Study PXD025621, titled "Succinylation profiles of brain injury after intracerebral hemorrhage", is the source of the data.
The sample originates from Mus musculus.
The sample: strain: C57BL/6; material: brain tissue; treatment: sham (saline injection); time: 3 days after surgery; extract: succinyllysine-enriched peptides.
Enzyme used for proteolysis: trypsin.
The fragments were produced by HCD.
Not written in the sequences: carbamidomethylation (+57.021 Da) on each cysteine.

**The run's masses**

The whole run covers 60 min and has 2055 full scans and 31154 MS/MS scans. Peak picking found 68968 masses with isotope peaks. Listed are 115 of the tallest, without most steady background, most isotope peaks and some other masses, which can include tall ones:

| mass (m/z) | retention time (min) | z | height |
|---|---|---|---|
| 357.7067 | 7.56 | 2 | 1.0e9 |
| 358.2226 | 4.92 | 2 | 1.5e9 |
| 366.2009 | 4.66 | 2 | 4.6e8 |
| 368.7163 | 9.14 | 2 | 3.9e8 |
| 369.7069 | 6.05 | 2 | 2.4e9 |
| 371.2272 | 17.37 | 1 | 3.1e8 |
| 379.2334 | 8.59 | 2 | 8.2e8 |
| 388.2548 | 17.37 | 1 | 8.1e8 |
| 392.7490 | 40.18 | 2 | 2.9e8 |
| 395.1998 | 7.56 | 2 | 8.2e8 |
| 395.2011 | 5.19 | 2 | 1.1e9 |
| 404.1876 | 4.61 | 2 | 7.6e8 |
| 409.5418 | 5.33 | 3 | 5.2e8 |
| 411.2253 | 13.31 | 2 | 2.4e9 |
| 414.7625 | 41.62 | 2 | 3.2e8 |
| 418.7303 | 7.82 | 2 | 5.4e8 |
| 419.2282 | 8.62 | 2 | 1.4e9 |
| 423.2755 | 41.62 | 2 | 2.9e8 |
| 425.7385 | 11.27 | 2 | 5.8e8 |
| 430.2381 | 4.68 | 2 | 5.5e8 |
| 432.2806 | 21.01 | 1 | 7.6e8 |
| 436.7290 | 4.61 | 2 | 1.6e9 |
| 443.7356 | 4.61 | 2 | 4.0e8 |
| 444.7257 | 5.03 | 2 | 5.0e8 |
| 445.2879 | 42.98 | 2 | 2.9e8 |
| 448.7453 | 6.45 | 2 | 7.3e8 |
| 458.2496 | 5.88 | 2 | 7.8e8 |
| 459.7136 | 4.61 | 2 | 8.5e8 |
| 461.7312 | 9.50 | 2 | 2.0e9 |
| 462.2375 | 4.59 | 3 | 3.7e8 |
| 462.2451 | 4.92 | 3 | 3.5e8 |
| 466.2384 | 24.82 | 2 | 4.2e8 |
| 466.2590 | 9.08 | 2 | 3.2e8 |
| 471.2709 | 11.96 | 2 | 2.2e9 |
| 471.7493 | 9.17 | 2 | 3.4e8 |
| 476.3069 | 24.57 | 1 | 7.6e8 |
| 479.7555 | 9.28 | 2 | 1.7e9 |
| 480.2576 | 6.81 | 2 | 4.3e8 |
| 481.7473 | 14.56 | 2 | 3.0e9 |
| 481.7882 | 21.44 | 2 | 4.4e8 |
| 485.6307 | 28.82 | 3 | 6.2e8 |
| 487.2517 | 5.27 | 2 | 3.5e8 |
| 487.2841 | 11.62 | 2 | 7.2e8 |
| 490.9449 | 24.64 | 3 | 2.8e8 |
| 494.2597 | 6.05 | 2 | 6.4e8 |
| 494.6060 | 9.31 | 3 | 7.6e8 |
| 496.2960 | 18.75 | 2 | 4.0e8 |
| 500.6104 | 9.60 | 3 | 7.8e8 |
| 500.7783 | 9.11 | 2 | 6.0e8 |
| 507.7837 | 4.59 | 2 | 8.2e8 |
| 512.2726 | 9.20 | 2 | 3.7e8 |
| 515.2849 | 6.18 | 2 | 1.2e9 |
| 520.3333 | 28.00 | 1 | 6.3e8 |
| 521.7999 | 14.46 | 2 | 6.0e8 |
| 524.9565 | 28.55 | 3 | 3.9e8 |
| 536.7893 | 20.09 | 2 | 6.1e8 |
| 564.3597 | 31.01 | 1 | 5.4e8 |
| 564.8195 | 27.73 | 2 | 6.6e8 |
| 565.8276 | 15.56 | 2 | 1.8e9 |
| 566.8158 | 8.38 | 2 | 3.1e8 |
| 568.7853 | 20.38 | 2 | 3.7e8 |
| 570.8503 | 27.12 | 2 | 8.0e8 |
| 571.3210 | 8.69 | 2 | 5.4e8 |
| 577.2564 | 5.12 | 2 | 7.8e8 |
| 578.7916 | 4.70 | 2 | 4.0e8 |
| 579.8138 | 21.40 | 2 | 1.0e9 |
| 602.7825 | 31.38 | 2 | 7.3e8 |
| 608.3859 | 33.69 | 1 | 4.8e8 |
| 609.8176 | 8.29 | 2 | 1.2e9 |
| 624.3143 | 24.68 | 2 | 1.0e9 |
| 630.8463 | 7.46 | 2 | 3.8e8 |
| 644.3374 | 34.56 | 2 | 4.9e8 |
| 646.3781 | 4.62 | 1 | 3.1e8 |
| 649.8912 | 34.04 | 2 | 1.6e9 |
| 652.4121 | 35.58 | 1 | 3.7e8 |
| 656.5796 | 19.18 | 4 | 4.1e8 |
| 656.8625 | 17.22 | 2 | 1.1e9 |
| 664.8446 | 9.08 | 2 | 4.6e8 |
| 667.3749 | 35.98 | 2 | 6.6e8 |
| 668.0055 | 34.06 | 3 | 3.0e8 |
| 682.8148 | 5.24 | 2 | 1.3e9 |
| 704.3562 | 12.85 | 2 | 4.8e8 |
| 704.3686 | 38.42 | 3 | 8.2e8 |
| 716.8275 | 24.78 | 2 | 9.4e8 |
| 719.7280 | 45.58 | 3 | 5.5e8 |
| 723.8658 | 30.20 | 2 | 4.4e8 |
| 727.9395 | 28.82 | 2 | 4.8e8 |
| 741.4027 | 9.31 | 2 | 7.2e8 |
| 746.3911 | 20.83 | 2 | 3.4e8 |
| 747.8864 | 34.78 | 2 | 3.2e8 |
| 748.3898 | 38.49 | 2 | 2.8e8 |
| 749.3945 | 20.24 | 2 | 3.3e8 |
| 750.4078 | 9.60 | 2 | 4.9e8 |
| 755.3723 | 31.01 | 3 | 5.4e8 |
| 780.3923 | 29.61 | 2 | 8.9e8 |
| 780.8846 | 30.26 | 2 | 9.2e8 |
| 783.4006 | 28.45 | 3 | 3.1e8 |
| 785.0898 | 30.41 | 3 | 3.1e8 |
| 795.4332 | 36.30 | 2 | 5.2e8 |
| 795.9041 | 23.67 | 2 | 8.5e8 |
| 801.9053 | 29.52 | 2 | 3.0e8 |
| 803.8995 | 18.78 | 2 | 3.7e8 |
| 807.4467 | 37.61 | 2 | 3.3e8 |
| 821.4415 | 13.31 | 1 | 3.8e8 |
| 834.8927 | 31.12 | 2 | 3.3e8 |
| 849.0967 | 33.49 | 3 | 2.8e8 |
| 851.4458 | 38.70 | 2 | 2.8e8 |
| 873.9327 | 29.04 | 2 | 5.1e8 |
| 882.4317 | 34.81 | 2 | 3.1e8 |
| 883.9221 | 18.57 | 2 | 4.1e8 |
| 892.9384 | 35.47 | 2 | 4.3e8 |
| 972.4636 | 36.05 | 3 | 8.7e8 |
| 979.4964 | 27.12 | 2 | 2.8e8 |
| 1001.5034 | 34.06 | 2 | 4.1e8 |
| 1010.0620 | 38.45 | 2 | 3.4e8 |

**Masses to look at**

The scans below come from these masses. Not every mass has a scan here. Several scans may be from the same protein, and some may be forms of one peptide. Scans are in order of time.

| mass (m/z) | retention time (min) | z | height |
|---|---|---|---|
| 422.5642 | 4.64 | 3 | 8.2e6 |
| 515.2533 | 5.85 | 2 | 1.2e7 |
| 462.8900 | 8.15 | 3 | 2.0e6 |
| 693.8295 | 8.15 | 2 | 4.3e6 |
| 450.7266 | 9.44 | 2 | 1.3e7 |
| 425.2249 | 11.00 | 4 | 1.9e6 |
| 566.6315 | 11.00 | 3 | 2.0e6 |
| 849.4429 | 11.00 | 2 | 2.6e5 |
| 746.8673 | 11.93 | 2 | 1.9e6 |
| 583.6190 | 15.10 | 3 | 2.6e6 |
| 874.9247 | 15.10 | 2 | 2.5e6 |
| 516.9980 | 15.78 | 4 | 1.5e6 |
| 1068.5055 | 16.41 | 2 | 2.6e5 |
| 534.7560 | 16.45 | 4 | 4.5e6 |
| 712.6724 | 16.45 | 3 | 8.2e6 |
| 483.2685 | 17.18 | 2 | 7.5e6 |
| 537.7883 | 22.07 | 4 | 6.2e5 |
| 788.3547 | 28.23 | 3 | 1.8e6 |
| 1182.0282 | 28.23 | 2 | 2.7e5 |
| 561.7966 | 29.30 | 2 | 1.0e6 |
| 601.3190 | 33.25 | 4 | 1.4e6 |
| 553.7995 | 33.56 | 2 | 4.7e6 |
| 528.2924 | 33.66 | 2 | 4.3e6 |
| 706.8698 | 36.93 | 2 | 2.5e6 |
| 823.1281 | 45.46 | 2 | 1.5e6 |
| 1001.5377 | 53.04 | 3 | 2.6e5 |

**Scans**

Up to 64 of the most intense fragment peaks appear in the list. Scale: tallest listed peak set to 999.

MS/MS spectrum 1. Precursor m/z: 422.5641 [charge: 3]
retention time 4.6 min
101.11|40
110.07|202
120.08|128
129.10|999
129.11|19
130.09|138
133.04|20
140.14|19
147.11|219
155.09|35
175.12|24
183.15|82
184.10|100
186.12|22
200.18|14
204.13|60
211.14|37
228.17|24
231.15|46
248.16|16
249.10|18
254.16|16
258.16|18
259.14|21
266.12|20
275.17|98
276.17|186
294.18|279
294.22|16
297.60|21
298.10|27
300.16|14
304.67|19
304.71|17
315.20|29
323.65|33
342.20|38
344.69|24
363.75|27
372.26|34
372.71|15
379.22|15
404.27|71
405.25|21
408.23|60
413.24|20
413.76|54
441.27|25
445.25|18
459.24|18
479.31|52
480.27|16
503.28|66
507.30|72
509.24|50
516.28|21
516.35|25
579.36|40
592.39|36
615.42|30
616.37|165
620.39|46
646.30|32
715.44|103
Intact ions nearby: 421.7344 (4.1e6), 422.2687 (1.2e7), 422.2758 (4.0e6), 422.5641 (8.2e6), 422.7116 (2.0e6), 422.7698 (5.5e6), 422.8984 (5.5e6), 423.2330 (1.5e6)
Ion assignments:
| m/z | ion |
|---|---|
| 101.11 | imm K |
| 110.07 | imm H |
| 129.10 | y1-H2O |
| 130.09 | y1-NH3 |
| 133.04 | imm C(cam) |
| 147.11 | y1 |
| 248.16 | y2 |
| 254.16 | b2 |
| 323.65 | y5 2+ |
| 379.22 | b7 2+ |
| 408.23 | b4 |
| 459.24 | b8 2+ |
| 479.31 | a5 |
| 507.30 | b5 |
| 509.24 | y4 |
| 592.39 | a6 |
| 620.39 | b6 |
| 646.30 | y5 |
Interpretation: RPPGVLHCTTK
Match confidence: secure, 99%
Alternatives: none found
Source protein: 2',3'-cyclic-nucleotide 3'-phosphodiesterase (Cnp, P16330)

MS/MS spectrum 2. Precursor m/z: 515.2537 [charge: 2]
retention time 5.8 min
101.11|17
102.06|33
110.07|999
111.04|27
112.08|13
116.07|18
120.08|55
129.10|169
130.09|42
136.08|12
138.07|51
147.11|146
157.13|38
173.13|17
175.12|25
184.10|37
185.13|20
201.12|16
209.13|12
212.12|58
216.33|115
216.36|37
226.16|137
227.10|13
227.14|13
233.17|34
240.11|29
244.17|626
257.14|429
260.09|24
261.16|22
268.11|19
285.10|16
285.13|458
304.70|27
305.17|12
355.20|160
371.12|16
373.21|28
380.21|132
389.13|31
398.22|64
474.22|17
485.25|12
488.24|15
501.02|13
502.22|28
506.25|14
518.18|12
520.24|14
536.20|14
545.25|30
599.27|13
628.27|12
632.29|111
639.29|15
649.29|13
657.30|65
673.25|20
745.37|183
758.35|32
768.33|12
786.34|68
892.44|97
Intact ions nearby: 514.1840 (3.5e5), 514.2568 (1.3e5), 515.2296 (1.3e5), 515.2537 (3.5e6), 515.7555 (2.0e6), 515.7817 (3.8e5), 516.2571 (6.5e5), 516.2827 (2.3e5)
Ion assignments:
| m/z | ion |
|---|---|
| 101.11 | imm K |
| 102.06 | imm E |
| 110.07 | imm H |
| 120.08 | imm F |
| 129.10 | y1-H2O |
| 130.09 | y1-NH3 |
| 147.11 | y1 |
| 173.13 | internal-IS-CO |
| 201.12 | internal-IS |
| 226.16 | y2-H2O |
| 227.10 | internal-EP |
| 227.14 | y2-NH3 |
| 233.17 | internal-FI-CO |
| 244.17 | y2 |
| 257.14 | a2 |
| 260.09 | internal-SGD |
| 261.16 | internal-FI |
| 285.13 | b2 |
| 355.20 | y3-H2O |
| 373.21 | y3 |
| 380.21 | b3-H2O |
| 389.13 | internal-SGDE |
| 398.22 | b3 |
| 485.25 | b4 |
| 488.24 | y4 |
| 506.25 | p-H2O 2+ |
| 545.25 | y5 |
| 632.29 | y6 |
| 639.29 | b6-H2O |
| 657.30 | b6 |
| 745.37 | y7 |
| 758.35 | a7 |
| 768.33 | b7-H2O |
| 786.34 | b7 |
| 892.44 | y8 |
Interpretation: HFISGDEPK
Match confidence: secure, 99%
Alternatives: none found
Source protein: 2',3'-cyclic-nucleotide 3'-phosphodiesterase (Cnp, P16330)

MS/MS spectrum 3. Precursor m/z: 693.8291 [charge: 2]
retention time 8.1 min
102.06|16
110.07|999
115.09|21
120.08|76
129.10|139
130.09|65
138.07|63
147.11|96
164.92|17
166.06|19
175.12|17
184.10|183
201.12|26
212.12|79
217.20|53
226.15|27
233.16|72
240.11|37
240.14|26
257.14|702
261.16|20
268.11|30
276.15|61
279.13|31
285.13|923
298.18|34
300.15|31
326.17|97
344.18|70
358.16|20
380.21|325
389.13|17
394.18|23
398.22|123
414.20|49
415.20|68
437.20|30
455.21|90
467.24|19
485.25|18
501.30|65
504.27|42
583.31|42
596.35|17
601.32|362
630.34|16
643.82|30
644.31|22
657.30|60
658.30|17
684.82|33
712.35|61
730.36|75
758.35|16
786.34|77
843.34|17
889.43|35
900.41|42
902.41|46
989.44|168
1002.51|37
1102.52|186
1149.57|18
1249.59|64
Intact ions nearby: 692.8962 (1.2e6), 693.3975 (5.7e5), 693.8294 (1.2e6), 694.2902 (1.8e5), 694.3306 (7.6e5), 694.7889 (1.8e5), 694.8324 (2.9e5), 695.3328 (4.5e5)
Compared with scan 2, this peptide measures about 357.15 Da heavier. Shared peaks include that scan's b2, b3, b4, b6, b7 and y1. Shifted by that mass: scan 2's y2 to 601.32 (y4 here), y3 to 730.36 (y5 here), y5 to 902.41 (y7 here), y6 to 989.44 (y8 here), y7 to 1102.52 (y9 here).
Ion assignments:
| m/z | ion |
|---|---|
| 102.06 | imm E |
| 110.07 | imm H |
| 120.08 | imm F |
| 129.10 | y1-H2O |
| 130.09 | y1-NH3 |
| 147.11 | y1 |
| 201.12 | internal-IS |
| 233.16 | internal-FI-CO |
| 257.14 | a2 |
| 261.16 | internal-FI |
| 276.15 | y2 |
| 285.13 | b2 |
| 298.18 | internal-PK(succ)-CO |
| 326.17 | internal-PK(succ) |
| 358.16 | internal-K(succ)E |
| 380.21 | b3-H2O |
| 389.13 | internal-SGDE |
| 398.22 | b3 |
| 437.20 | internal-EPK(succ)-H2O |
| 455.21 | internal-EPK(succ) |
| 467.24 | b4-H2O |
| 485.25 | b4 |
| 504.27 | y3 |
| 583.31 | y4-H2O |
| 601.32 | y4 |
| 657.30 | b6 |
| 684.82 | p-H2O 2+ |
| 712.35 | y5-H2O |
| 730.36 | y5 |
| 758.35 | a7 |
| 786.34 | b7 |
| 902.41 | y7 |
| 989.44 | y8 |
| 1102.52 | y9 |
| 1249.59 | y10 |
Interpretation: HFISGDEPK(succ)EK
Match confidence: secure, 99%
Alternatives: none found
Source protein: 2',3'-cyclic-nucleotide 3'-phosphodiesterase (Cnp, P16330)

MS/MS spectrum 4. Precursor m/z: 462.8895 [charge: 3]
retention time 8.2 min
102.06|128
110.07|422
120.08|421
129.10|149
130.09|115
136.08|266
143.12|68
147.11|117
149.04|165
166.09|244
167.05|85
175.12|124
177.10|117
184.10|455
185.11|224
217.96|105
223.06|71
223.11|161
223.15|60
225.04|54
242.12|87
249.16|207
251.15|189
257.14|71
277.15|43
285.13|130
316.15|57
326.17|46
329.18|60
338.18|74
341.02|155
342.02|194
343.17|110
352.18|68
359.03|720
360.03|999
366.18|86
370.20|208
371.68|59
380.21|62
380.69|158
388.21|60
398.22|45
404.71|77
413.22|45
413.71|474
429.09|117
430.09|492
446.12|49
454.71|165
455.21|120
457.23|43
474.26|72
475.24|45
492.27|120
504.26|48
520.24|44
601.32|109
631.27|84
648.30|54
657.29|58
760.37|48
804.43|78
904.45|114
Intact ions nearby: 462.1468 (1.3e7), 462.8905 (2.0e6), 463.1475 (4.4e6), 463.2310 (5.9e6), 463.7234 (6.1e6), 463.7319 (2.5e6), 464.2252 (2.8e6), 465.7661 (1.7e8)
Same neutral mass as scan 3, at another charge and at about the same time. The peaks in common include that scan's b2, b3, b6, y1, y3 and y4.
Ion assignments:
| m/z | ion |
|---|---|
| 102.06 | imm E |
| 110.07 | imm H |
| 120.08 | imm F |
| 129.10 | y1-H2O |
| 130.09 | y1-NH3 |
| 147.11 | y1 |
| 257.14 | a2 |
| 285.13 | b2 |
| 380.21 | b3-H2O |
| 398.22 | b3 |
| 504.26 | y3 |
| 601.32 | y4 |
| 657.29 | b6 |
Interpretation: HFISGDEPK(succ)EK
Match confidence: secure, 98%
Alternatives: none found
Source protein: 2',3'-cyclic-nucleotide 3'-phosphodiesterase (Cnp, P16330)

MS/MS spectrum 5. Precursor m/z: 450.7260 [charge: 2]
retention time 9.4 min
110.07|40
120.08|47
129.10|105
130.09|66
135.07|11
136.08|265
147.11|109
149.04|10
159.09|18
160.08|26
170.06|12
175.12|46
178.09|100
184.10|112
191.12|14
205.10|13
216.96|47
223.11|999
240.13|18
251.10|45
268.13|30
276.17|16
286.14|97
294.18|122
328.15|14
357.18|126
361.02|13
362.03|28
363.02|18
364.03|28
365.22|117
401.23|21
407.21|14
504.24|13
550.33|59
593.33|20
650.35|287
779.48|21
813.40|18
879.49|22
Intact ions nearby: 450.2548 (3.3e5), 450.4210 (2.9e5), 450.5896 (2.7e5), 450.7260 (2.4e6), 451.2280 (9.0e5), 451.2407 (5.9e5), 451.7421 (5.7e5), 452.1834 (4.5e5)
Ion assignments:
| m/z | ion |
|---|---|
| 120.08 | imm F |
| 129.10 | y1-H2O |
| 130.09 | y1-NH3 |
| 136.08 | imm Y |
| 147.11 | y1 |
| 223.11 | a2 |
| 251.10 | b2 |
| 276.17 | y2-H2O |
| 286.14 | internal-GK(succ) |
| 294.18 | y2 |
| 357.18 | internal-GK(succ)A |
| 365.22 | y3 |
| 407.21 | y6 2+ |
| 593.33 | y4 |
| 650.35 | y5 |
Interpretation: SYGK(succ)AFK
Match confidence: secure, 99%
Alternatives: none found
Source protein: 2',3'-cyclic-nucleotide 3'-phosphodiesterase (Cnp, P16330)

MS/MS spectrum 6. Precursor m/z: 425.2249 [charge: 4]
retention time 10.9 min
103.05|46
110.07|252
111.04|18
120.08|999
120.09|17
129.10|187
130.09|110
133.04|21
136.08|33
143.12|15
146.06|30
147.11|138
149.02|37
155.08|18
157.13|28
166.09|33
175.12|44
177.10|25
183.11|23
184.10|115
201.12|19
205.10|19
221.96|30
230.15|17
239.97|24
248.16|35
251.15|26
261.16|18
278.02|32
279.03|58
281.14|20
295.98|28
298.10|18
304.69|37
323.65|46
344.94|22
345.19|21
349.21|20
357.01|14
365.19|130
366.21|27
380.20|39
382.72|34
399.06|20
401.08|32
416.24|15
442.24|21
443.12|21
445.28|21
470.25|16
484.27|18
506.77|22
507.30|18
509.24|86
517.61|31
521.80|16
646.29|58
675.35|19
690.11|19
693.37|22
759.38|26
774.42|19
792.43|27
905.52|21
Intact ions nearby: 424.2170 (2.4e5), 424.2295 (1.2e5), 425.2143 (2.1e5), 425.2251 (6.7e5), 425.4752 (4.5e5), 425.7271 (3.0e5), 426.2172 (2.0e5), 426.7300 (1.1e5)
Against scan 1, the neutral mass is about 432.20 Da heavier. Shared peaks include scan 1's y1, y2, y4, y5 and y5 2+.
Ion assignments:
| m/z | ion |
|---|---|
| 110.07 | imm H |
| 120.08 | imm F |
| 129.10 | y1-H2O |
| 130.09 | y1-NH3 |
| 133.04 | imm C(cam) |
| 147.11 | y1 |
| 155.08 | internal-PG |
| 177.10 | a2 |
| 205.10 | b2 |
| 230.15 | y2-H2O |
| 248.16 | y2 |
| 251.15 | internal-LH |
| 298.10 | internal-HC |
| 323.65 | y5 2+ |
| 349.21 | y3 |
| 380.20 | y6 2+ |
| 442.24 | internal-GK(succ)R |
| 506.77 | y9 2+ |
| 509.24 | y4 |
| 517.61 | y13 3+ |
| 646.29 | y5 |
| 759.38 | y6 |
Interpretation: FGK(succ)RPPGVLHCTTK
Match confidence: probable, 90%
Alternatives: none found
Source protein: 2',3'-cyclic-nucleotide 3'-phosphodiesterase (Cnp, P16330)

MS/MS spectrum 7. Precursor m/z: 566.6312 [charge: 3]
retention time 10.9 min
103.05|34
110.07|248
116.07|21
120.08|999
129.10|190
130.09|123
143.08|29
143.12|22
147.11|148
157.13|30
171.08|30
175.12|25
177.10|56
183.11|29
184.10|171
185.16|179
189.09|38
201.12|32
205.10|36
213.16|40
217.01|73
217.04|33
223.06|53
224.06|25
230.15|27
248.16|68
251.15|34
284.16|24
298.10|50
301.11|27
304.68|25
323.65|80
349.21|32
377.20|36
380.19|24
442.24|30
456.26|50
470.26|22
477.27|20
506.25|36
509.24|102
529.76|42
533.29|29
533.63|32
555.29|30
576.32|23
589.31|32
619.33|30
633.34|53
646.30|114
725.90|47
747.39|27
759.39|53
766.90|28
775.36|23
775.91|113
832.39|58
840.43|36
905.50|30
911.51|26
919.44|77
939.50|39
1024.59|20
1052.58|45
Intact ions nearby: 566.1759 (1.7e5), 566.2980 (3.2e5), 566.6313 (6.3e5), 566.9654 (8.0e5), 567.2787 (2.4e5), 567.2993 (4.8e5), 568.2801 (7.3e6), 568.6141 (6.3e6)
The same neutral mass as scan 6, at another charge and at about the same time. Shared peaks include that scan's y1, y2, y3, y4, y5, y5 2+, y6 and y6 2+.
Ion assignments:
| m/z | ion |
|---|---|
| 110.07 | imm H |
| 116.07 | y2-NH3 2+ |
| 120.08 | imm F |
| 129.10 | y1-H2O |
| 130.09 | y1-NH3 |
| 147.11 | y1 |
| 177.10 | a2 |
| 185.16 | internal-VL-CO |
| 205.10 | b2 |
| 213.16 | internal-VL |
| 230.15 | y2-H2O |
| 248.16 | y2 |
| 251.15 | internal-LH |
| 298.10 | internal-HC |
| 323.65 | y5 2+ |
| 349.21 | y3 |
| 380.19 | y6 2+ |
| 442.24 | internal-GK(succ)R |
| 470.26 | b8 2+ |
| 509.24 | y4 |
| 555.29 | y10 2+ |
| 589.31 | b4 |
| 633.34 | y11 2+ |
| 646.30 | y5 |
| 747.39 | y12 2+ |
| 759.39 | y6 |
| 766.90 | y13-H2O 2+ |
| 775.91 | y13 2+ |
| 840.43 | b7 |
| 911.51 | a8 |
| 939.50 | b8 |
| 1024.59 | a9 |
| 1052.58 | b9 |
Interpretation: FGK(succ)RPPGVLHCTTK
Match confidence: probable, 90%
Alternatives: none found
Source protein: 2',3'-cyclic-nucleotide 3'-phosphodiesterase (Cnp, P16330)

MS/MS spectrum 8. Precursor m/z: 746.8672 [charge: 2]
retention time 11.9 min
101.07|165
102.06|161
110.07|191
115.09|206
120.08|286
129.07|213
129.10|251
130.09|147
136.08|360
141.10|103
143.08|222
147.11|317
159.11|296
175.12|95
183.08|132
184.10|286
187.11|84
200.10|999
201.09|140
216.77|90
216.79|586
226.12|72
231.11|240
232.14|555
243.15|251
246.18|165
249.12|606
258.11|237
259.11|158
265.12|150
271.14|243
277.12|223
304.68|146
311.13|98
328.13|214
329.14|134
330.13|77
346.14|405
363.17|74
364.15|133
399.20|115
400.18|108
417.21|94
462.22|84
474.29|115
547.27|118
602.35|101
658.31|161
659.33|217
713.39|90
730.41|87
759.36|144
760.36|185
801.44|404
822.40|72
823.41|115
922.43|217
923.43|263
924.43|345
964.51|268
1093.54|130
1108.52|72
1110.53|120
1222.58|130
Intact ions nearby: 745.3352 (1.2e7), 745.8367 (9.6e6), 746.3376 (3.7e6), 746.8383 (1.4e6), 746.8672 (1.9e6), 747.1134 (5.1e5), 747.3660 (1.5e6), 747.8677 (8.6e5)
Ion assignments:
| m/z | ion |
|---|---|
| 101.07 | imm Q |
| 102.06 | imm E |
| 115.09 | a2 |
| 129.10 | y1-H2O |
| 130.09 | y1-NH3 |
| 136.08 | imm Y |
| 143.08 | b2 |
| 147.11 | y1 |
| 200.10 | b3 |
| 243.15 | a4 |
| 246.18 | y2 |
| 258.11 | internal-GAE |
| 271.14 | b4 |
| 346.14 | internal-EYA-H2O |
| 363.17 | internal-YAQ |
| 364.15 | internal-EYA |
| 400.18 | b5 |
| 474.29 | y4 |
| 547.27 | y9 2+ |
| 602.35 | y5 |
| 713.39 | y6-NH3 |
| 730.41 | y6 |
| 801.44 | y7 |
| 964.51 | y8 |
| 1093.54 | y9 |
| 1222.58 | y10 |
Interpretation: AAGAEEYAQQEVVK
Match confidence: secure, 99%
Alternatives: none found
Source protein: 2',3'-cyclic-nucleotide 3'-phosphodiesterase (Cnp, P16330)

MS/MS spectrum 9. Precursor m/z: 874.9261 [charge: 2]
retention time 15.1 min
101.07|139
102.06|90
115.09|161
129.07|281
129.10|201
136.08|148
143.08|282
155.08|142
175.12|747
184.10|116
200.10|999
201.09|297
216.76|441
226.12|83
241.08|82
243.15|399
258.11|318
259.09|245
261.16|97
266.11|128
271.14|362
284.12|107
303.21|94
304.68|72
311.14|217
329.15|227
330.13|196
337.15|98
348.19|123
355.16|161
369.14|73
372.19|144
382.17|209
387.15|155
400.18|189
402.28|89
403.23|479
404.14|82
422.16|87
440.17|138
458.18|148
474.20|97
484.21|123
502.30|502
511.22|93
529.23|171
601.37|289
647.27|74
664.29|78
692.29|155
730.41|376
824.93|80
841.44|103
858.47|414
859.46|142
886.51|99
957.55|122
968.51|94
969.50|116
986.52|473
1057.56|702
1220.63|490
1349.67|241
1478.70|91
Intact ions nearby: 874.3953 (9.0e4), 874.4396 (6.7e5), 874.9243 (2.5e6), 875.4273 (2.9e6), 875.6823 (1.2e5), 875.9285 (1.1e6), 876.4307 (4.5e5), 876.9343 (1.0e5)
Relative to scan 8, the neutral mass is about 256.12 Da heavier. Shared peaks include scan 8's b2, b3, b4 and b5. Shifted by that mass: scan 8's y1 to 403.23 (y2 here), y2 to 502.30 (y3 here), y4 to 730.41 (y5 here), y5 to 858.47 (y6 here), y6 to 986.52 (y7 here).
Ion assignments:
| m/z | ion |
|---|---|
| 101.07 | imm Q |
| 102.06 | imm E |
| 115.09 | a2 |
| 129.07 | internal-AG |
| 136.08 | imm Y |
| 143.08 | b2 |
| 175.12 | y1 |
| 200.10 | b3 |
| 201.09 | internal-AE |
| 241.08 | internal-EE-H2O |
| 243.15 | a4 |
| 258.11 | internal-QE |
| 259.09 | internal-EE |
| 271.14 | b4 |
| 329.15 | internal-AGAE |
| 330.13 | internal-AEE |
| 382.17 | b5-H2O |
| 387.15 | internal-GAEE |
| 400.18 | b5 |
| 403.23 | y2 |
| 404.14 | internal-EEY-H2O |
| 422.16 | internal-EEY |
| 502.30 | y3 |
| 511.22 | b6-H2O |
| 529.23 | b6 |
| 601.37 | y4 |
| 664.29 | a7 |
| 692.29 | b7 |
| 730.41 | y5 |
| 841.44 | y6-NH3 |
| 858.47 | y6 |
| 968.51 | y7-H2O |
| 969.50 | y7-NH3 |
| 986.52 | y7 |
| 1057.56 | y8 |
| 1220.63 | y9 |
| 1349.67 | y10 |
| 1478.70 | y11 |
Interpretation: AAGAEEYAQQEVVK(succ)R
Match confidence: secure, 99%
Alternatives: none found
Source protein: 2',3'-cyclic-nucleotide 3'-phosphodiesterase (Cnp, P16330)

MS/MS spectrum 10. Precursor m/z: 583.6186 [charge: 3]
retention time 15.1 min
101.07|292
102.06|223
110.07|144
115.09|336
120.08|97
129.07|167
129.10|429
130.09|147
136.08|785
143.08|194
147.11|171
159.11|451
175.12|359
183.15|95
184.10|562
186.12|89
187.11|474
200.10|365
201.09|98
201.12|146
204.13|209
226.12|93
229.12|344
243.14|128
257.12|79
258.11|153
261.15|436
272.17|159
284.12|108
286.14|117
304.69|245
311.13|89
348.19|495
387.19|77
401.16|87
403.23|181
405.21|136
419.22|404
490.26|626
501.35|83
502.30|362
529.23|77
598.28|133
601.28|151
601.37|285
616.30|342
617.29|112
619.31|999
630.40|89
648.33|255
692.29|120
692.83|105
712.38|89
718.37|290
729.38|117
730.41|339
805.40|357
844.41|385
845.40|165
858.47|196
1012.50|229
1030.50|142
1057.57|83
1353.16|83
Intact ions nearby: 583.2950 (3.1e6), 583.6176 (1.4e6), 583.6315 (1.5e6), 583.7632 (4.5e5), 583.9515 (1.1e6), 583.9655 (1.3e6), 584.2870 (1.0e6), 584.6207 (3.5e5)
Same neutral mass as scan 9, at another charge and at about the same time. The peaks in common include scan 9's b7, y1, y2, y3, y4, y5, y6 and y8.
Ion assignments:
| m/z | ion |
|---|---|
| 101.07 | imm Q |
| 102.06 | imm E |
| 115.09 | a2 |
| 136.08 | imm Y |
| 143.08 | b2 |
| 175.12 | y1 |
| 200.10 | b3 |
| 258.11 | internal-GAE |
| 403.23 | y2 |
| 502.30 | y3 |
| 529.23 | b6 |
| 601.37 | y4 |
| 692.29 | b7 |
| 730.41 | y5 |
| 858.47 | y6 |
| 1057.57 | y8 |
Interpretation: AAGAEEYAQQEVVK(succ)R
Match confidence: secure, 99%
Alternatives: none found
Source protein: 2',3'-cyclic-nucleotide 3'-phosphodiesterase (Cnp, P16330)

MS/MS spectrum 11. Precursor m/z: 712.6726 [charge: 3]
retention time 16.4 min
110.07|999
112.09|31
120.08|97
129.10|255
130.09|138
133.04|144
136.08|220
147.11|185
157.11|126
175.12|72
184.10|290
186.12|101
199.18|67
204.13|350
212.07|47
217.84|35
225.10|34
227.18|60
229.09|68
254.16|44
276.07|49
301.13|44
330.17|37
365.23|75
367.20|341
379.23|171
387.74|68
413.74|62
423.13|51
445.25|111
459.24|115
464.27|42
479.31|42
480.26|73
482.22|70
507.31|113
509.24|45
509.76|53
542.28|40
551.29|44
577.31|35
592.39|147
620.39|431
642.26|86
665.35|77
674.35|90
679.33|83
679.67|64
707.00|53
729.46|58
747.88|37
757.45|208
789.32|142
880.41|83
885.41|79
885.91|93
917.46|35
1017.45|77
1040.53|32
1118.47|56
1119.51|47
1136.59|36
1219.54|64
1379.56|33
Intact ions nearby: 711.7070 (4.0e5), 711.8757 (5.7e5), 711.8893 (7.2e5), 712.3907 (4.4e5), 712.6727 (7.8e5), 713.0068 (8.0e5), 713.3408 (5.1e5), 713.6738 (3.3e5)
Compared with scan 1, the neutral mass is about 870.33 Da heavier. Shared peaks include that scan's b2, b5, b6, b7 2+, b8 2+ and y1. Moved by the same mass: scan 1's y4 to 1379.56 (y10 here).
Ion assignments:
| m/z | ion |
|---|---|
| 110.07 | imm H |
| 112.09 | imm R-NH3 |
| 120.08 | imm F |
| 129.10 | y1-H2O |
| 130.09 | y1-NH3 |
| 133.04 | imm C(cam) |
| 136.08 | imm Y |
| 147.11 | y1 |
| 186.12 | y2-H2O |
| 204.13 | y2 |
| 254.16 | b2 |
| 276.07 | internal-CD |
| 330.17 | internal-TK(succ) |
| 367.20 | y3 |
| 379.23 | b7 2+ |
| 423.13 | internal-FCD |
| 459.24 | b8 2+ |
| 479.31 | a5 |
| 482.22 | y4 |
| 507.31 | b5 |
| 551.29 | b10-H2O 2+ |
| 592.39 | a6 |
| 620.39 | b6 |
| 642.26 | y5 |
| 665.35 | b11-H2O 2+ |
| 674.35 | b11 2+ |
| 707.00 | p-NH3 3+ |
| 729.46 | a7 |
| 747.88 | b12 2+ |
| 757.45 | b7 |
| 789.32 | y6 |
| 885.41 | b14 2+ |
| 885.91 | b14 2+ M+1 |
| 1219.54 | y9 |
| 1379.56 | y10 |
Interpretation: RPPGVLHCTTK(succ)FCDYGK
Match confidence: secure, 99%
Alternatives: none found
Source protein: 2',3'-cyclic-nucleotide 3'-phosphodiesterase (Cnp, P16330)

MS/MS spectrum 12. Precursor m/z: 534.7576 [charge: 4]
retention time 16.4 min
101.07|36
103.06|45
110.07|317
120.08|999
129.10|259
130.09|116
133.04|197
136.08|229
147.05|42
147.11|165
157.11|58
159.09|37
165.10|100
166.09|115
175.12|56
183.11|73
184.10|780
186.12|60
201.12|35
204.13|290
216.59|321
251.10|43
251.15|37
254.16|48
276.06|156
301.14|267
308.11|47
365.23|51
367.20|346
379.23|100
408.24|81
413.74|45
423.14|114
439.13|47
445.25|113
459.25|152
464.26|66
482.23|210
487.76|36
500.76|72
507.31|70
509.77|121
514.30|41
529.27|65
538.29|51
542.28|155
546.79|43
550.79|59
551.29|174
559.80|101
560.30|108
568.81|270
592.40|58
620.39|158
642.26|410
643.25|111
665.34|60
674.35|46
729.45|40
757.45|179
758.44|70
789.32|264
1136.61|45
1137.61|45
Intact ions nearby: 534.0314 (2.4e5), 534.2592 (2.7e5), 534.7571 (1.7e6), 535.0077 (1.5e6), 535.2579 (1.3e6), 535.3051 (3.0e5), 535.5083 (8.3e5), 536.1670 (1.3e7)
Same neutral mass as scan 11, at another charge and at about the same time. Shared peaks include scan 11's b8 2+, b11 2+, y1, y2, y3, y4, y5 and y6.
Ion assignments:
| m/z | ion |
|---|---|
| 110.07 | imm H |
| 120.08 | imm F |
| 129.10 | y1-H2O |
| 130.09 | y1-NH3 |
| 133.04 | imm C(cam) |
| 136.08 | imm Y |
| 147.11 | y1 |
| 186.12 | y2-H2O |
| 204.13 | y2 |
| 251.15 | internal-LH |
| 254.16 | b2 |
| 276.06 | internal-CD |
| 308.11 | internal-FC |
| 367.20 | y3 |
| 379.23 | b7 2+ |
| 408.24 | b4 |
| 423.14 | internal-FCD |
| 439.13 | internal-CDY |
| 459.25 | b8 2+ |
| 482.23 | y4 |
| 500.76 | b9-H2O 2+ |
| 507.31 | b5 |
| 509.77 | b9 2+ |
| 551.29 | b10-H2O 2+ |
| 592.40 | a6 |
| 620.39 | b6 |
| 642.26 | y5 |
| 665.34 | b11-H2O 2+ |
| 674.35 | b11 2+ |
| 729.45 | a7 |
| 757.45 | b7 |
| 789.32 | y6 |
Interpretation: RPPGVLHCTTK(succ)FCDYGK
Match confidence: secure, 99%
Alternatives: none found
Source protein: 2',3'-cyclic-nucleotide 3'-phosphodiesterase (Cnp, P16330)

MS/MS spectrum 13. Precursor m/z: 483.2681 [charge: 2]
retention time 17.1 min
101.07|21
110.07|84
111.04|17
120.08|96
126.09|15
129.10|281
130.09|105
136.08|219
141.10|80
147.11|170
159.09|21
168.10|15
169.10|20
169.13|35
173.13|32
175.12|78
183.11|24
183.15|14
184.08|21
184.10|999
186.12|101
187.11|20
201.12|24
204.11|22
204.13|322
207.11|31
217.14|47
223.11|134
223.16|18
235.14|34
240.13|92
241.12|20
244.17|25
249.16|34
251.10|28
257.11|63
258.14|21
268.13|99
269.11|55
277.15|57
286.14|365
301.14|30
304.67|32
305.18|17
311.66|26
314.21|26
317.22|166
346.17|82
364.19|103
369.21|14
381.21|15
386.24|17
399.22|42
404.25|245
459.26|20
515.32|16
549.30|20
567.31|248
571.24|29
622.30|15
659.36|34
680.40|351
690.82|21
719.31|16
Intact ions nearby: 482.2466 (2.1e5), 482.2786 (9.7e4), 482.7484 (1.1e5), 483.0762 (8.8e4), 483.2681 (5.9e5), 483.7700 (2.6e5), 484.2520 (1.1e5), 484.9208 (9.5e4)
Ion assignments:
| m/z | ion |
|---|---|
| 129.10 | y1-H2O |
| 130.09 | y1-NH3 |
| 136.08 | imm Y |
| 147.11 | y1 |
| 173.13 | internal-SL-CO |
| 183.11 | internal-SL-H2O |
| 186.12 | y2-H2O |
| 187.11 | y2-NH3 |
| 201.12 | internal-SL |
| 204.13 | y2 |
| 223.11 | internal-YS-CO |
| 249.16 | internal-LY-CO |
| 251.10 | internal-YS |
| 258.14 | a2 |
| 268.13 | b2-H2O |
| 269.11 | b2-NH3 |
| 277.15 | internal-LY |
| 286.14 | b2 |
| 317.22 | y3 |
| 346.17 | internal-LYS-H2O |
| 364.19 | internal-LYS |
| 381.21 | b3-H2O |
| 386.24 | y4-H2O |
| 399.22 | b3 |
| 404.25 | y4 |
| 549.30 | y5-H2O |
| 567.31 | y5 |
| 680.40 | y6 |
Interpretation: GK(succ)LYSLGK
Match confidence: secure, 99%
Alternatives: none found
Source protein: 2',3'-cyclic-nucleotide 3'-phosphodiesterase (Cnp, P16330)

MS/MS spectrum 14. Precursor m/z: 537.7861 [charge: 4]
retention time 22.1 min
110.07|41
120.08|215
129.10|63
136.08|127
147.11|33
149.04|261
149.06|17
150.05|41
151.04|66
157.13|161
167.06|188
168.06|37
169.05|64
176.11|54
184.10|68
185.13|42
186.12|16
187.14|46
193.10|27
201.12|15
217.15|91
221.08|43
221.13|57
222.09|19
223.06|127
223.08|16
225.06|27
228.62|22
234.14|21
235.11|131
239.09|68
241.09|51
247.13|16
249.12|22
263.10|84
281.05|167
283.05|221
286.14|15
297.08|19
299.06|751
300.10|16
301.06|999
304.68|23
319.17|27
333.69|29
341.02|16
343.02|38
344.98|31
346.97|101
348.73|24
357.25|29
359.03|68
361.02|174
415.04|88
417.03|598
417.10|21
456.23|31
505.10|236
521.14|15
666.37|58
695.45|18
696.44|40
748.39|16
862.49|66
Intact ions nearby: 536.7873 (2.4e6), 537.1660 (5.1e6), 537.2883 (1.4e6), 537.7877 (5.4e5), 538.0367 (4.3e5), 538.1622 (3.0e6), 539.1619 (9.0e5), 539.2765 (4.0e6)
Ion assignments:
| m/z | ion |
|---|---|
| 110.07 | imm H |
| 120.08 | imm F |
| 136.08 | imm Y |
| 157.13 | a2 |
| 185.13 | b2 |
| 228.62 | y4 2+ |
| 319.17 | y3 |
| 333.69 | y6 2+ |
| 456.23 | y4 |
| 666.37 | y6 |
| 862.49 | y8 |
Interpretation: AIFTGYYGK(succ)GKPVPIHGSR
Match confidence: uncertain, 50%
Alternatives: AIFTGYYGKGK(succ)PVPIHGSR (uncertain, 40%)
Positional isomers that this scan does not fully resolve.
Source protein: 2',3'-cyclic-nucleotide 3'-phosphodiesterase (Cnp, P16330)

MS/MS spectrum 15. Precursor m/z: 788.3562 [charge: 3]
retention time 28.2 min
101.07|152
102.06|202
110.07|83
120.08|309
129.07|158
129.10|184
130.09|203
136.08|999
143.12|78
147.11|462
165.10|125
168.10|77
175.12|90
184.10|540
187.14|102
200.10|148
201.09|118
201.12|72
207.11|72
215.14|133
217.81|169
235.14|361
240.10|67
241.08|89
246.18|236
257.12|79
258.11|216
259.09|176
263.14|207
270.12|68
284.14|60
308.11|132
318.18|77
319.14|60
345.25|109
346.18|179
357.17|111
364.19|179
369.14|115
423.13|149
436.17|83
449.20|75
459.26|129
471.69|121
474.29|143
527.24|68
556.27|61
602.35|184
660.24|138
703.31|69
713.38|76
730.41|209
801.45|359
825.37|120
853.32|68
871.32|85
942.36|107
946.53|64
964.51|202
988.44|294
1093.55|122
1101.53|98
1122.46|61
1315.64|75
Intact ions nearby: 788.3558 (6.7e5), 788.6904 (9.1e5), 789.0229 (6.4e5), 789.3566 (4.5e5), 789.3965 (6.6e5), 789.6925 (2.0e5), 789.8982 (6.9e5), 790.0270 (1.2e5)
Against scan 8, the neutral mass is about 870.33 Da heavier. Recurring here: scan 8's y1, y2, y4, y5, y6, y7, y8 and y9.
Ion assignments:
| m/z | ion |
|---|---|
| 101.07 | imm Q |
| 102.06 | imm E |
| 120.08 | imm F |
| 129.07 | internal-AG |
| 129.10 | y1-H2O |
| 130.09 | y1-NH3 |
| 136.08 | imm Y |
| 147.11 | y1 |
| 200.10 | internal-AQ |
| 201.09 | internal-AE |
| 240.10 | internal-QE-H2O |
| 241.08 | internal-EE-H2O |
| 246.18 | y2 |
| 257.12 | internal-QQ |
| 258.11 | internal-QE |
| 259.09 | internal-EE |
| 308.11 | b2 |
| 345.25 | y3 |
| 357.17 | internal-GK(succ)A |
| 423.13 | b3 |
| 436.17 | b6 2+ |
| 449.20 | internal-YGK(succ) |
| 471.69 | b7 2+ |
| 474.29 | y4 |
| 602.35 | y5 |
| 713.38 | y6-NH3 |
| 730.41 | y6 |
| 801.45 | y7 |
| 853.32 | b6-H2O |
| 871.32 | b6 |
| 942.36 | b7 |
| 964.51 | y8 |
| 1093.55 | y9 |
Interpretation: FCDYGK(succ)AAGAEEYAQQEVVK
Match confidence: secure, 99%
Alternatives: none found
Source protein: 2',3'-cyclic-nucleotide 3'-phosphodiesterase (Cnp, P16330)

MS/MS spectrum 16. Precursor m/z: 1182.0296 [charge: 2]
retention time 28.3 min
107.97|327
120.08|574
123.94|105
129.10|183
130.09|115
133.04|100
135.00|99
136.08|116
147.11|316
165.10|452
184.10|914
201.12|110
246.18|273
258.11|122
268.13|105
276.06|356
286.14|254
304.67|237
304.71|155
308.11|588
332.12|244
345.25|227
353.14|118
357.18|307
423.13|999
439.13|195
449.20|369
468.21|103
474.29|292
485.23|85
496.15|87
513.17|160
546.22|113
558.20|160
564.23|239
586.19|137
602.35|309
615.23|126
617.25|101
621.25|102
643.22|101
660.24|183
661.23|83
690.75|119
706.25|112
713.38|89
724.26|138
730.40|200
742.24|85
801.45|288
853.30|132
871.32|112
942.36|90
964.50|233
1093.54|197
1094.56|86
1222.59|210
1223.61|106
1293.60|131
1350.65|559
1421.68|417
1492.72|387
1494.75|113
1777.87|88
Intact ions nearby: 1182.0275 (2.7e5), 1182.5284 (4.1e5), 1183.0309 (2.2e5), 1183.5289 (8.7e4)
The same neutral mass as scan 15, at another charge and at about the same time. The peaks in common include that scan's y2, y3, y4, y5, y6, y7, y8 and y9.
Ion assignments:
| m/z | ion |
|---|---|
| 120.08 | imm F |
| 129.10 | y1-H2O |
| 130.09 | y1-NH3 |
| 133.04 | imm C(cam) |
| 136.08 | imm Y |
| 147.11 | y1 |
| 246.18 | y2 |
| 258.11 | internal-QE |
| 276.06 | internal-CD |
| 286.14 | internal-GK(succ) |
| 308.11 | b2 |
| 345.25 | y3 |
| 357.18 | internal-GK(succ)A |
| 423.13 | b3 |
| 439.13 | internal-CDY |
| 449.20 | internal-YGK(succ) |
| 474.29 | y4 |
| 485.23 | internal-QQEV |
| 496.15 | internal-CDYG |
| 558.20 | a4 |
| 564.23 | internal-DYGK(succ) |
| 586.19 | b4 |
| 602.35 | y5 |
| 643.22 | b5 |
| 713.38 | y6-NH3 |
| 730.40 | y6 |
| 801.45 | y7 |
| 871.32 | b6 |
| 942.36 | b7 |
| 964.50 | y8 |
| 1093.54 | y9 |
| 1222.59 | y10 |
| 1350.65 | y12 |
| 1421.68 | y13 |
| 1492.72 | y14 |
| 1777.87 | y16 |
Interpretation: FCDYGK(succ)AAGAEEYAQQEVVK
Match confidence: secure, 99%
Alternatives: none found
Source protein: 2',3'-cyclic-nucleotide 3'-phosphodiesterase (Cnp, P16330)

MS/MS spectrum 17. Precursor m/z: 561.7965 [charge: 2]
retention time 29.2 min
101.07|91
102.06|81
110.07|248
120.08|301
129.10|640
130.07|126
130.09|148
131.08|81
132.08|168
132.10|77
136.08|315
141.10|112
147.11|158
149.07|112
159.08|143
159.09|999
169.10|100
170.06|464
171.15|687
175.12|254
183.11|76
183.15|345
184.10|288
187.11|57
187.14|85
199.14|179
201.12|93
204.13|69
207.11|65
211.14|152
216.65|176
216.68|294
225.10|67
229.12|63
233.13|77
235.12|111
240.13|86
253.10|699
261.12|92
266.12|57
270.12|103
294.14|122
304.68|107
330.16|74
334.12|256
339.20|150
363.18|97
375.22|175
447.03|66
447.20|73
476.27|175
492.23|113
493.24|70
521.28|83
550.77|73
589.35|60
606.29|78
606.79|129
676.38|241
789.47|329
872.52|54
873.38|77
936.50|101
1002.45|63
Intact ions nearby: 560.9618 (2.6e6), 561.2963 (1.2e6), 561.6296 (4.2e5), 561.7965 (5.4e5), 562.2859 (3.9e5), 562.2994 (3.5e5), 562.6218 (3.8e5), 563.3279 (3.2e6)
Ion assignments:
| m/z | ion |
|---|---|
| 129.10 | y1-H2O |
| 130.09 | y1-NH3 |
| 147.11 | y1 |
| 159.09 | imm W |
| 270.12 | b2-CH4SO |
| 334.12 | b2 |
| 375.22 | y2 |
| 447.20 | b3 |
| 476.27 | y3 |
| 589.35 | y4 |
| 676.38 | y5 |
| 789.47 | y6 |
| 936.50 | y7 |
Interpretation: WM(ox)LSLTK(succ)K
Match confidence: secure, 99%
Alternatives: none found
Source protein: 2',3'-cyclic-nucleotide 3'-phosphodiesterase (Cnp, P16330)

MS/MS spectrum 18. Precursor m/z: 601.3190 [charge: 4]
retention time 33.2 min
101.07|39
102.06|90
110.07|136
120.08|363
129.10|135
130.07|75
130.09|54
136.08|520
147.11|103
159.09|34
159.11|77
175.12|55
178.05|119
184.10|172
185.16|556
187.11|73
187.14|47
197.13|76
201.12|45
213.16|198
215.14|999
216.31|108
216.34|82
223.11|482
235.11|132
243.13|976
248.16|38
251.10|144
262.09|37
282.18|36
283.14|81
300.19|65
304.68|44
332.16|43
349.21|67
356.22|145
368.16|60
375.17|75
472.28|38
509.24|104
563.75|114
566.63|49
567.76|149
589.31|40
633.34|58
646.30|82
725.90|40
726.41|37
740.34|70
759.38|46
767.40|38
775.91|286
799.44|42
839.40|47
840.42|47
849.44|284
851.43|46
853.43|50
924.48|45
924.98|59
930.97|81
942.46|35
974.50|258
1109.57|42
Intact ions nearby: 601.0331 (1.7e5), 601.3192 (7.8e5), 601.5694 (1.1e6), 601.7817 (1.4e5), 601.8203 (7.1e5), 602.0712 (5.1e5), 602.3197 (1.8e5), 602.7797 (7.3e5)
Relative to scan 7, this peptide measures about 704.38 Da heavier. Recurring here: that scan's y1, y2, y3, y4, y5, y6, y11 2+ and y13 2+.
Ion assignments:
| m/z | ion |
|---|---|
| 102.06 | imm E |
| 110.07 | imm H |
| 120.08 | imm F |
| 129.10 | y1-H2O |
| 130.09 | y1-NH3 |
| 136.08 | imm Y |
| 147.11 | y1 |
| 159.11 | internal-VS-CO |
| 185.16 | internal-LV-CO |
| 187.11 | internal-VS |
| 213.16 | internal-LV |
| 215.14 | a2 |
| 223.11 | internal-SY-CO |
| 243.13 | b2 |
| 248.16 | y2 |
| 251.10 | internal-SY |
| 262.09 | internal-CT |
| 282.18 | internal-LVS-H2O |
| 300.19 | internal-LVS |
| 349.21 | y3 |
| 356.22 | b3 |
| 509.24 | y4 |
| 566.63 | y14 3+ |
| 589.31 | internal-FGK(succ)R |
| 633.34 | y11 2+ |
| 646.30 | y5 |
| 759.38 | y6 |
| 767.40 | y13-NH3 2+ |
| 775.91 | y13 2+ |
| 849.44 | y14 2+ |
| 930.97 | y15 2+ |
| 974.50 | y16 2+ |
| 1109.57 | y10 |
Interpretation: LELVSYFGK(succ)RPPGVLHCTTK
Match confidence: secure, 99%
Alternatives: none found
Source protein: 2',3'-cyclic-nucleotide 3'-phosphodiesterase (Cnp, P16330)

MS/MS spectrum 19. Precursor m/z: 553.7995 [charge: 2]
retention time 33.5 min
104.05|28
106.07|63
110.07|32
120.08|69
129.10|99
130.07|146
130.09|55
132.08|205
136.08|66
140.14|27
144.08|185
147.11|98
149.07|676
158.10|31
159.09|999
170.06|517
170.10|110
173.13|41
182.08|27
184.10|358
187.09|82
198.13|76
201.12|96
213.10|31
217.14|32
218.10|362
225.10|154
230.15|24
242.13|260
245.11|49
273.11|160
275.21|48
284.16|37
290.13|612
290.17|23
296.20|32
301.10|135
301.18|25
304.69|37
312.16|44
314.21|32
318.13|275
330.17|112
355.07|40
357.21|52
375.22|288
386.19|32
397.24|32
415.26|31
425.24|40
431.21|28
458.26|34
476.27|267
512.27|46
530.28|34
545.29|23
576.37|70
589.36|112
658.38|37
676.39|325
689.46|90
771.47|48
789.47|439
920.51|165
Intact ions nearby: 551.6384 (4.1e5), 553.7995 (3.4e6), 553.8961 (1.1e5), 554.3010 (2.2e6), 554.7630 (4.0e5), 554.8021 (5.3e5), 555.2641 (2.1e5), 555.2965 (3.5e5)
Against scan 17, this peptide measures about 15.99 Da lighter. Shared peaks include scan 17's y1, y2, y3, y4, y5 and y6. Moved by the same mass: scan 17's b2 to 318.13, b3 to 431.21, y7 to 920.51.
Ion assignments:
| m/z | ion |
|---|---|
| 104.05 | imm M |
| 129.10 | y1-H2O |
| 130.09 | y1-NH3 |
| 147.11 | y1 |
| 159.09 | imm W |
| 173.13 | internal-LS-CO |
| 201.12 | internal-LS |
| 290.13 | a2 |
| 296.20 | internal-LSL-H2O |
| 312.16 | internal-TK(succ)-H2O |
| 314.21 | internal-LSL |
| 318.13 | b2 |
| 330.17 | internal-TK(succ) |
| 357.21 | y2-H2O |
| 375.22 | y2 |
| 415.26 | internal-LSLT |
| 431.21 | b3 |
| 458.26 | y3-H2O |
| 476.27 | y3 |
| 530.28 | internal-SLTK(succ) |
| 589.36 | y4 |
| 658.38 | y5-H2O |
| 676.39 | y5 |
| 771.47 | y6-H2O |
| 789.47 | y6 |
| 920.51 | y7 |
Interpretation: WMLSLTK(succ)K
Match confidence: secure, 99%
Alternatives: none found
Source protein: 2',3'-cyclic-nucleotide 3'-phosphodiesterase (Cnp, P16330)

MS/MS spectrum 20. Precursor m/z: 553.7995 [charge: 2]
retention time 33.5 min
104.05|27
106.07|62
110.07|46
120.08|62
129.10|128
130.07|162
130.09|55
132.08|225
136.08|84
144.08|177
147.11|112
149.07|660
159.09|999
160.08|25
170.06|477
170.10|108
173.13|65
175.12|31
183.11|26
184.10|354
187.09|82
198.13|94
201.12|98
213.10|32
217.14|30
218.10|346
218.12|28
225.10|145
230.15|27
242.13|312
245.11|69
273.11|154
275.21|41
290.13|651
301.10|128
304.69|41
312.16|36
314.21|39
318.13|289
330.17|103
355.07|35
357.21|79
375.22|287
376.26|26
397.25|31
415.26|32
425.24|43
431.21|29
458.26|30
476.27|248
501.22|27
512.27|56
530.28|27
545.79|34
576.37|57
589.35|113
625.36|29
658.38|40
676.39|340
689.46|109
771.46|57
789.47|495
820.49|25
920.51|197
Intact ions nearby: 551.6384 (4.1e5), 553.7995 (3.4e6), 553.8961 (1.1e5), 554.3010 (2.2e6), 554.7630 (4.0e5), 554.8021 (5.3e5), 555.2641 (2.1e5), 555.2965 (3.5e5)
The same precursor as scan 19 and at about the same time. The peaks in common include scan 19's b3, y1, y2, y3, y4, y5, y6 and y7.
Ion assignments:
| m/z | ion |
|---|---|
| 104.05 | imm M |
| 129.10 | y1-H2O |
| 130.09 | y1-NH3 |
| 147.11 | y1 |
| 159.09 | imm W |
| 173.13 | internal-LS-CO |
| 183.11 | internal-LS-H2O |
| 201.12 | internal-LS |
| 290.13 | a2 |
| 312.16 | internal-TK(succ)-H2O |
| 314.21 | internal-LSL |
| 318.13 | b2 |
| 330.17 | internal-TK(succ) |
| 357.21 | y2-H2O |
| 375.22 | y2 |
| 415.26 | internal-LSLT |
| 431.21 | b3 |
| 458.26 | y3-H2O |
| 476.27 | y3 |
| 530.28 | internal-SLTK(succ) |
| 589.35 | y4 |
| 658.38 | y5-H2O |
| 676.39 | y5 |
| 771.46 | y6-H2O |
| 789.47 | y6 |
| 920.51 | y7 |
Interpretation: WMLSLTK(succ)K
Match confidence: secure, 99%
Alternatives: none found
Source protein: 2',3'-cyclic-nucleotide 3'-phosphodiesterase (Cnp, P16330)

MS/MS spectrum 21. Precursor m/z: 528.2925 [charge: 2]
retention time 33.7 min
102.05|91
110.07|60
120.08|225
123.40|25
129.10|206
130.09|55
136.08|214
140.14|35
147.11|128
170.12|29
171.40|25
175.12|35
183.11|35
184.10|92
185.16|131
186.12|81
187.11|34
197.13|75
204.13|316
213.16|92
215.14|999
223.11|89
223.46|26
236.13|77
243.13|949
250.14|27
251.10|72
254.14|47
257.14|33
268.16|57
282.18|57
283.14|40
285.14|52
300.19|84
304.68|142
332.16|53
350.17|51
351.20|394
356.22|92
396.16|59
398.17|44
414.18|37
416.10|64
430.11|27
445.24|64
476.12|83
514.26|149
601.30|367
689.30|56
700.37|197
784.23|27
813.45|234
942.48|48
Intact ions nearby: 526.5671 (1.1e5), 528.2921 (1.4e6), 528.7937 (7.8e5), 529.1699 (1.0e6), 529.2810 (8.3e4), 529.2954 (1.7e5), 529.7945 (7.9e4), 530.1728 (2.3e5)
Compared with scan 18, the neutral mass is about 1346.68 Da lighter. The peaks in common include scan 18's b2, b3 and y1.
Ion assignments:
| m/z | ion |
|---|---|
| 102.05 | imm E |
| 120.08 | imm F |
| 129.10 | y1-H2O |
| 130.09 | y1-NH3 |
| 136.08 | imm Y |
| 147.11 | y1 |
| 185.16 | internal-LV-CO |
| 186.12 | y2-H2O |
| 187.11 | y2-NH3 |
| 204.13 | y2 |
| 213.16 | internal-LV |
| 215.14 | a2 |
| 223.11 | internal-SY-CO |
| 243.13 | b2 |
| 251.10 | internal-SY |
| 282.18 | internal-LVS-H2O |
| 300.19 | internal-LVS |
| 350.17 | internal-VSY |
| 351.20 | y3 |
| 356.22 | b3 |
| 398.17 | internal-SYF |
| 514.26 | y4 |
| 601.30 | y5 |
| 700.37 | y6 |
| 813.45 | y7 |
| 942.48 | y8 |
Interpretation: LELVSYFGK
Match confidence: secure, 99%
Alternatives: none found
Source protein: 2',3'-cyclic-nucleotide 3'-phosphodiesterase (Cnp, P16330)

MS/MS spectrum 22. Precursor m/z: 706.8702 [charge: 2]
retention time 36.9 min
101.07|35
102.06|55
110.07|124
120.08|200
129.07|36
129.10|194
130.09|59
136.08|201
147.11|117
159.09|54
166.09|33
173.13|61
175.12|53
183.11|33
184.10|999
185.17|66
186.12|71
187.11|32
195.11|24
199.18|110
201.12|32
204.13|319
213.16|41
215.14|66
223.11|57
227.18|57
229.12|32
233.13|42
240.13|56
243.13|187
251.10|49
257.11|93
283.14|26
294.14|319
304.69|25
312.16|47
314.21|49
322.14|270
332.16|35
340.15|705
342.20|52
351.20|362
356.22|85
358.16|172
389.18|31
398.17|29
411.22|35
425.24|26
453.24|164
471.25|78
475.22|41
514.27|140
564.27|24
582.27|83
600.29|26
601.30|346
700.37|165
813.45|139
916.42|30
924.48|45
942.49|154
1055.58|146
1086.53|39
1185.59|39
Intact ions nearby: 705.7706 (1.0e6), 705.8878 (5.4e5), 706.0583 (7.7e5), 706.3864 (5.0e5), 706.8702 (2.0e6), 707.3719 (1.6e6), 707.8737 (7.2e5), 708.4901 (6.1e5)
Against scan 21, this peptide measures about 357.16 Da heavier. Recurring here: scan 21's y1, y2, y3, y4, y5, y6, y7 and y8. Moved by the same mass: scan 21's b2 to 600.29 (b4 here).
Ion assignments:
| m/z | ion |
|---|---|
| 102.06 | a1 |
| 120.08 | imm F |
| 129.10 | y1-H2O |
| 130.09 | y1-NH3 |
| 136.08 | imm Y |
| 147.11 | y1 |
| 185.17 | internal-LV-CO |
| 186.12 | y2-H2O |
| 187.11 | y2-NH3 |
| 204.13 | y2 |
| 213.16 | internal-LV |
| 215.14 | internal-LE-CO |
| 223.11 | internal-SY-CO |
| 243.13 | internal-LE |
| 251.10 | internal-SY |
| 314.21 | internal-K(succ)L-CO |
| 340.15 | b2-H2O |
| 342.20 | internal-K(succ)L |
| 351.20 | y3 |
| 356.22 | internal-LEL |
| 358.16 | b2 |
| 398.17 | internal-SYF |
| 453.24 | b3-H2O |
| 471.25 | b3 |
| 514.27 | y4 |
| 582.27 | b4-H2O |
| 600.29 | b4 |
| 601.30 | y5 |
| 700.37 | y6 |
| 813.45 | y7 |
| 924.48 | y8-H2O |
| 942.49 | y8 |
| 1055.58 | y9 |
Interpretation: EK(succ)LELVSYFGK
Match confidence: secure, 99%
Alternatives: none found
Source protein: 2',3'-cyclic-nucleotide 3'-phosphodiesterase (Cnp, P16330)

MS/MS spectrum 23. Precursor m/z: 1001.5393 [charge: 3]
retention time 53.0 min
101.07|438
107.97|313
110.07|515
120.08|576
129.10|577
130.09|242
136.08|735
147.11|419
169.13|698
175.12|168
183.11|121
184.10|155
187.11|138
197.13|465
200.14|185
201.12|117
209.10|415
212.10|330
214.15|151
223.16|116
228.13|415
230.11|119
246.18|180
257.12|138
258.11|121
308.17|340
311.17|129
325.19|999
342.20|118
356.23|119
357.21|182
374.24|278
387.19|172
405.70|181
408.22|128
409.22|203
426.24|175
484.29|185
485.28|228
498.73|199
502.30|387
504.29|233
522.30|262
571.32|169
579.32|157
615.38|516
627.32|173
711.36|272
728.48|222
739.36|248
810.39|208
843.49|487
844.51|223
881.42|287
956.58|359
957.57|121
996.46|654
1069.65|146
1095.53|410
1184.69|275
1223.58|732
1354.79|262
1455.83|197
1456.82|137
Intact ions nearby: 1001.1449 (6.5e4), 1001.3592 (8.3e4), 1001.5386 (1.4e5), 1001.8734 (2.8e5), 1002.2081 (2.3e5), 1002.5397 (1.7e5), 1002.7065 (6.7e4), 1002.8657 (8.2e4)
Ion assignments:
| m/z | ion |
|---|---|
| 101.07 | imm Q |
| 110.07 | imm H |
| 129.10 | y1-H2O |
| 130.09 | y1-NH3 |
| 147.11 | y1 |
| 169.13 | internal-PV-CO |
| 183.11 | internal-VT-H2O |
| 197.13 | internal-PV |
| 200.14 | internal-VQ-CO |
| 201.12 | internal-VT |
| 209.10 | b2 |
| 212.10 | internal-QT-H2O |
| 228.13 | internal-VQ |
| 230.11 | internal-QT |
| 246.18 | y2 |
| 257.12 | internal-QQ |
| 258.11 | internal-AAD |
| 308.17 | b3 |
| 325.19 | internal-VQP |
| 342.20 | internal-LDL |
| 356.23 | y3-H2O |
| 357.21 | y3-NH3 |
| 374.24 | y3 |
| 387.19 | internal-TGLD |
| 405.70 | b8 2+ |
| 409.22 | b4 |
| 426.24 | internal-PVQT |
| 485.28 | y4-NH3 |
| 498.73 | b10 2+ |
| 502.30 | y4 |
| 504.29 | b5-H2O |
| 522.30 | b5 |
| 579.32 | b6 |
| 615.38 | y5 |
| 711.36 | a7 |
| 739.36 | b7 |
| 810.39 | b8 |
| 843.49 | y7 |
| 881.42 | b9 |
| 956.58 | y8 |
| 996.46 | b10 |
| 1069.65 | y9 |
| 1095.53 | b11 |
| 1184.69 | y10 |
| 1223.58 | b12 |
| 1354.79 | y12 |
| 1455.83 | y13 |
Interpretation: AHVTLGCAADVQPVQTGLDLLDILQQVK
Match confidence: secure, 99%
Alternatives: none found
Source protein: 2',3'-cyclic-nucleotide 3'-phosphodiesterase (Cnp, P16330)

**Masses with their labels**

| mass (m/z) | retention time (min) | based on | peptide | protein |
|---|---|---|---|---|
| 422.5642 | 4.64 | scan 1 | RPPGVLHCTTK | Cnp |
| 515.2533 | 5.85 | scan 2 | HFISGDEPK | Cnp |
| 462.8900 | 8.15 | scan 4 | HFISGDEPK(succ)EK | Cnp |
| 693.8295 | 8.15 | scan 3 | HFISGDEPK(succ)EK | Cnp |
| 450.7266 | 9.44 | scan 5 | SYGK(succ)AFK | Cnp |
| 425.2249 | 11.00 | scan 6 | FGK(succ)RPPGVLHCTTK | Cnp |
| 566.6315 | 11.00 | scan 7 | FGK(succ)RPPGVLHCTTK | Cnp |
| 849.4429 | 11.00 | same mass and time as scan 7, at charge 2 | FGK(succ)RPPGVLHCTTK | Cnp |
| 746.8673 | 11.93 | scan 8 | AAGAEEYAQQEVVK | Cnp |
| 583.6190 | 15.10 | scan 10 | AAGAEEYAQQEVVK(succ)R | Cnp |
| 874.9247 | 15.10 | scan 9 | AAGAEEYAQQEVVK(succ)R | Cnp |
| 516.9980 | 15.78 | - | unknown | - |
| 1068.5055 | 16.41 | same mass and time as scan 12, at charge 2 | RPPGVLHCTTK(succ)FCDYGK | Cnp |
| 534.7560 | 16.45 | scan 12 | RPPGVLHCTTK(succ)FCDYGK | Cnp |
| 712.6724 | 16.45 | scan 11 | RPPGVLHCTTK(succ)FCDYGK | Cnp |
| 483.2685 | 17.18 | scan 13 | GK(succ)LYSLGK | Cnp |
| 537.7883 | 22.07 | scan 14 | AIFTGYYGK(succ)GKPVPIHGSR (site uncertain) | Cnp |
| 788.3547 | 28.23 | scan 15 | FCDYGK(succ)AAGAEEYAQQEVVK | Cnp |
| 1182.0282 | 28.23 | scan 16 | FCDYGK(succ)AAGAEEYAQQEVVK | Cnp |
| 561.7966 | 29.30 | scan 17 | WM(ox)LSLTK(succ)K | Cnp |
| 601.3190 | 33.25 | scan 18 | LELVSYFGK(succ)RPPGVLHCTTK | Cnp |
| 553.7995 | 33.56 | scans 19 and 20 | WMLSLTK(succ)K | Cnp |
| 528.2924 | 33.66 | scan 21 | LELVSYFGK | Cnp |
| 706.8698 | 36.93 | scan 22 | EK(succ)LELVSYFGK | Cnp |
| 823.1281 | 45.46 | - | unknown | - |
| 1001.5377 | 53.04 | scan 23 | AHVTLGCAADVQPVQTGLDLLDILQQVK | Cnp |

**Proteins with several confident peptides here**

- Scans 1, 2, 3, 4, 5, 6, 7, 8, 9, 10, 11, 12, 13, 14, 15, 16, 17, 18, 19, 20, 21, 22 and 23: 16 peptides of 2',3'-cyclic-nucleotide 3'-phosphodiesterase (Cnp, P16330). These scans cover residues 224-282, 328-355, 369-376, 379-386 and 391-409 of its 420 residues.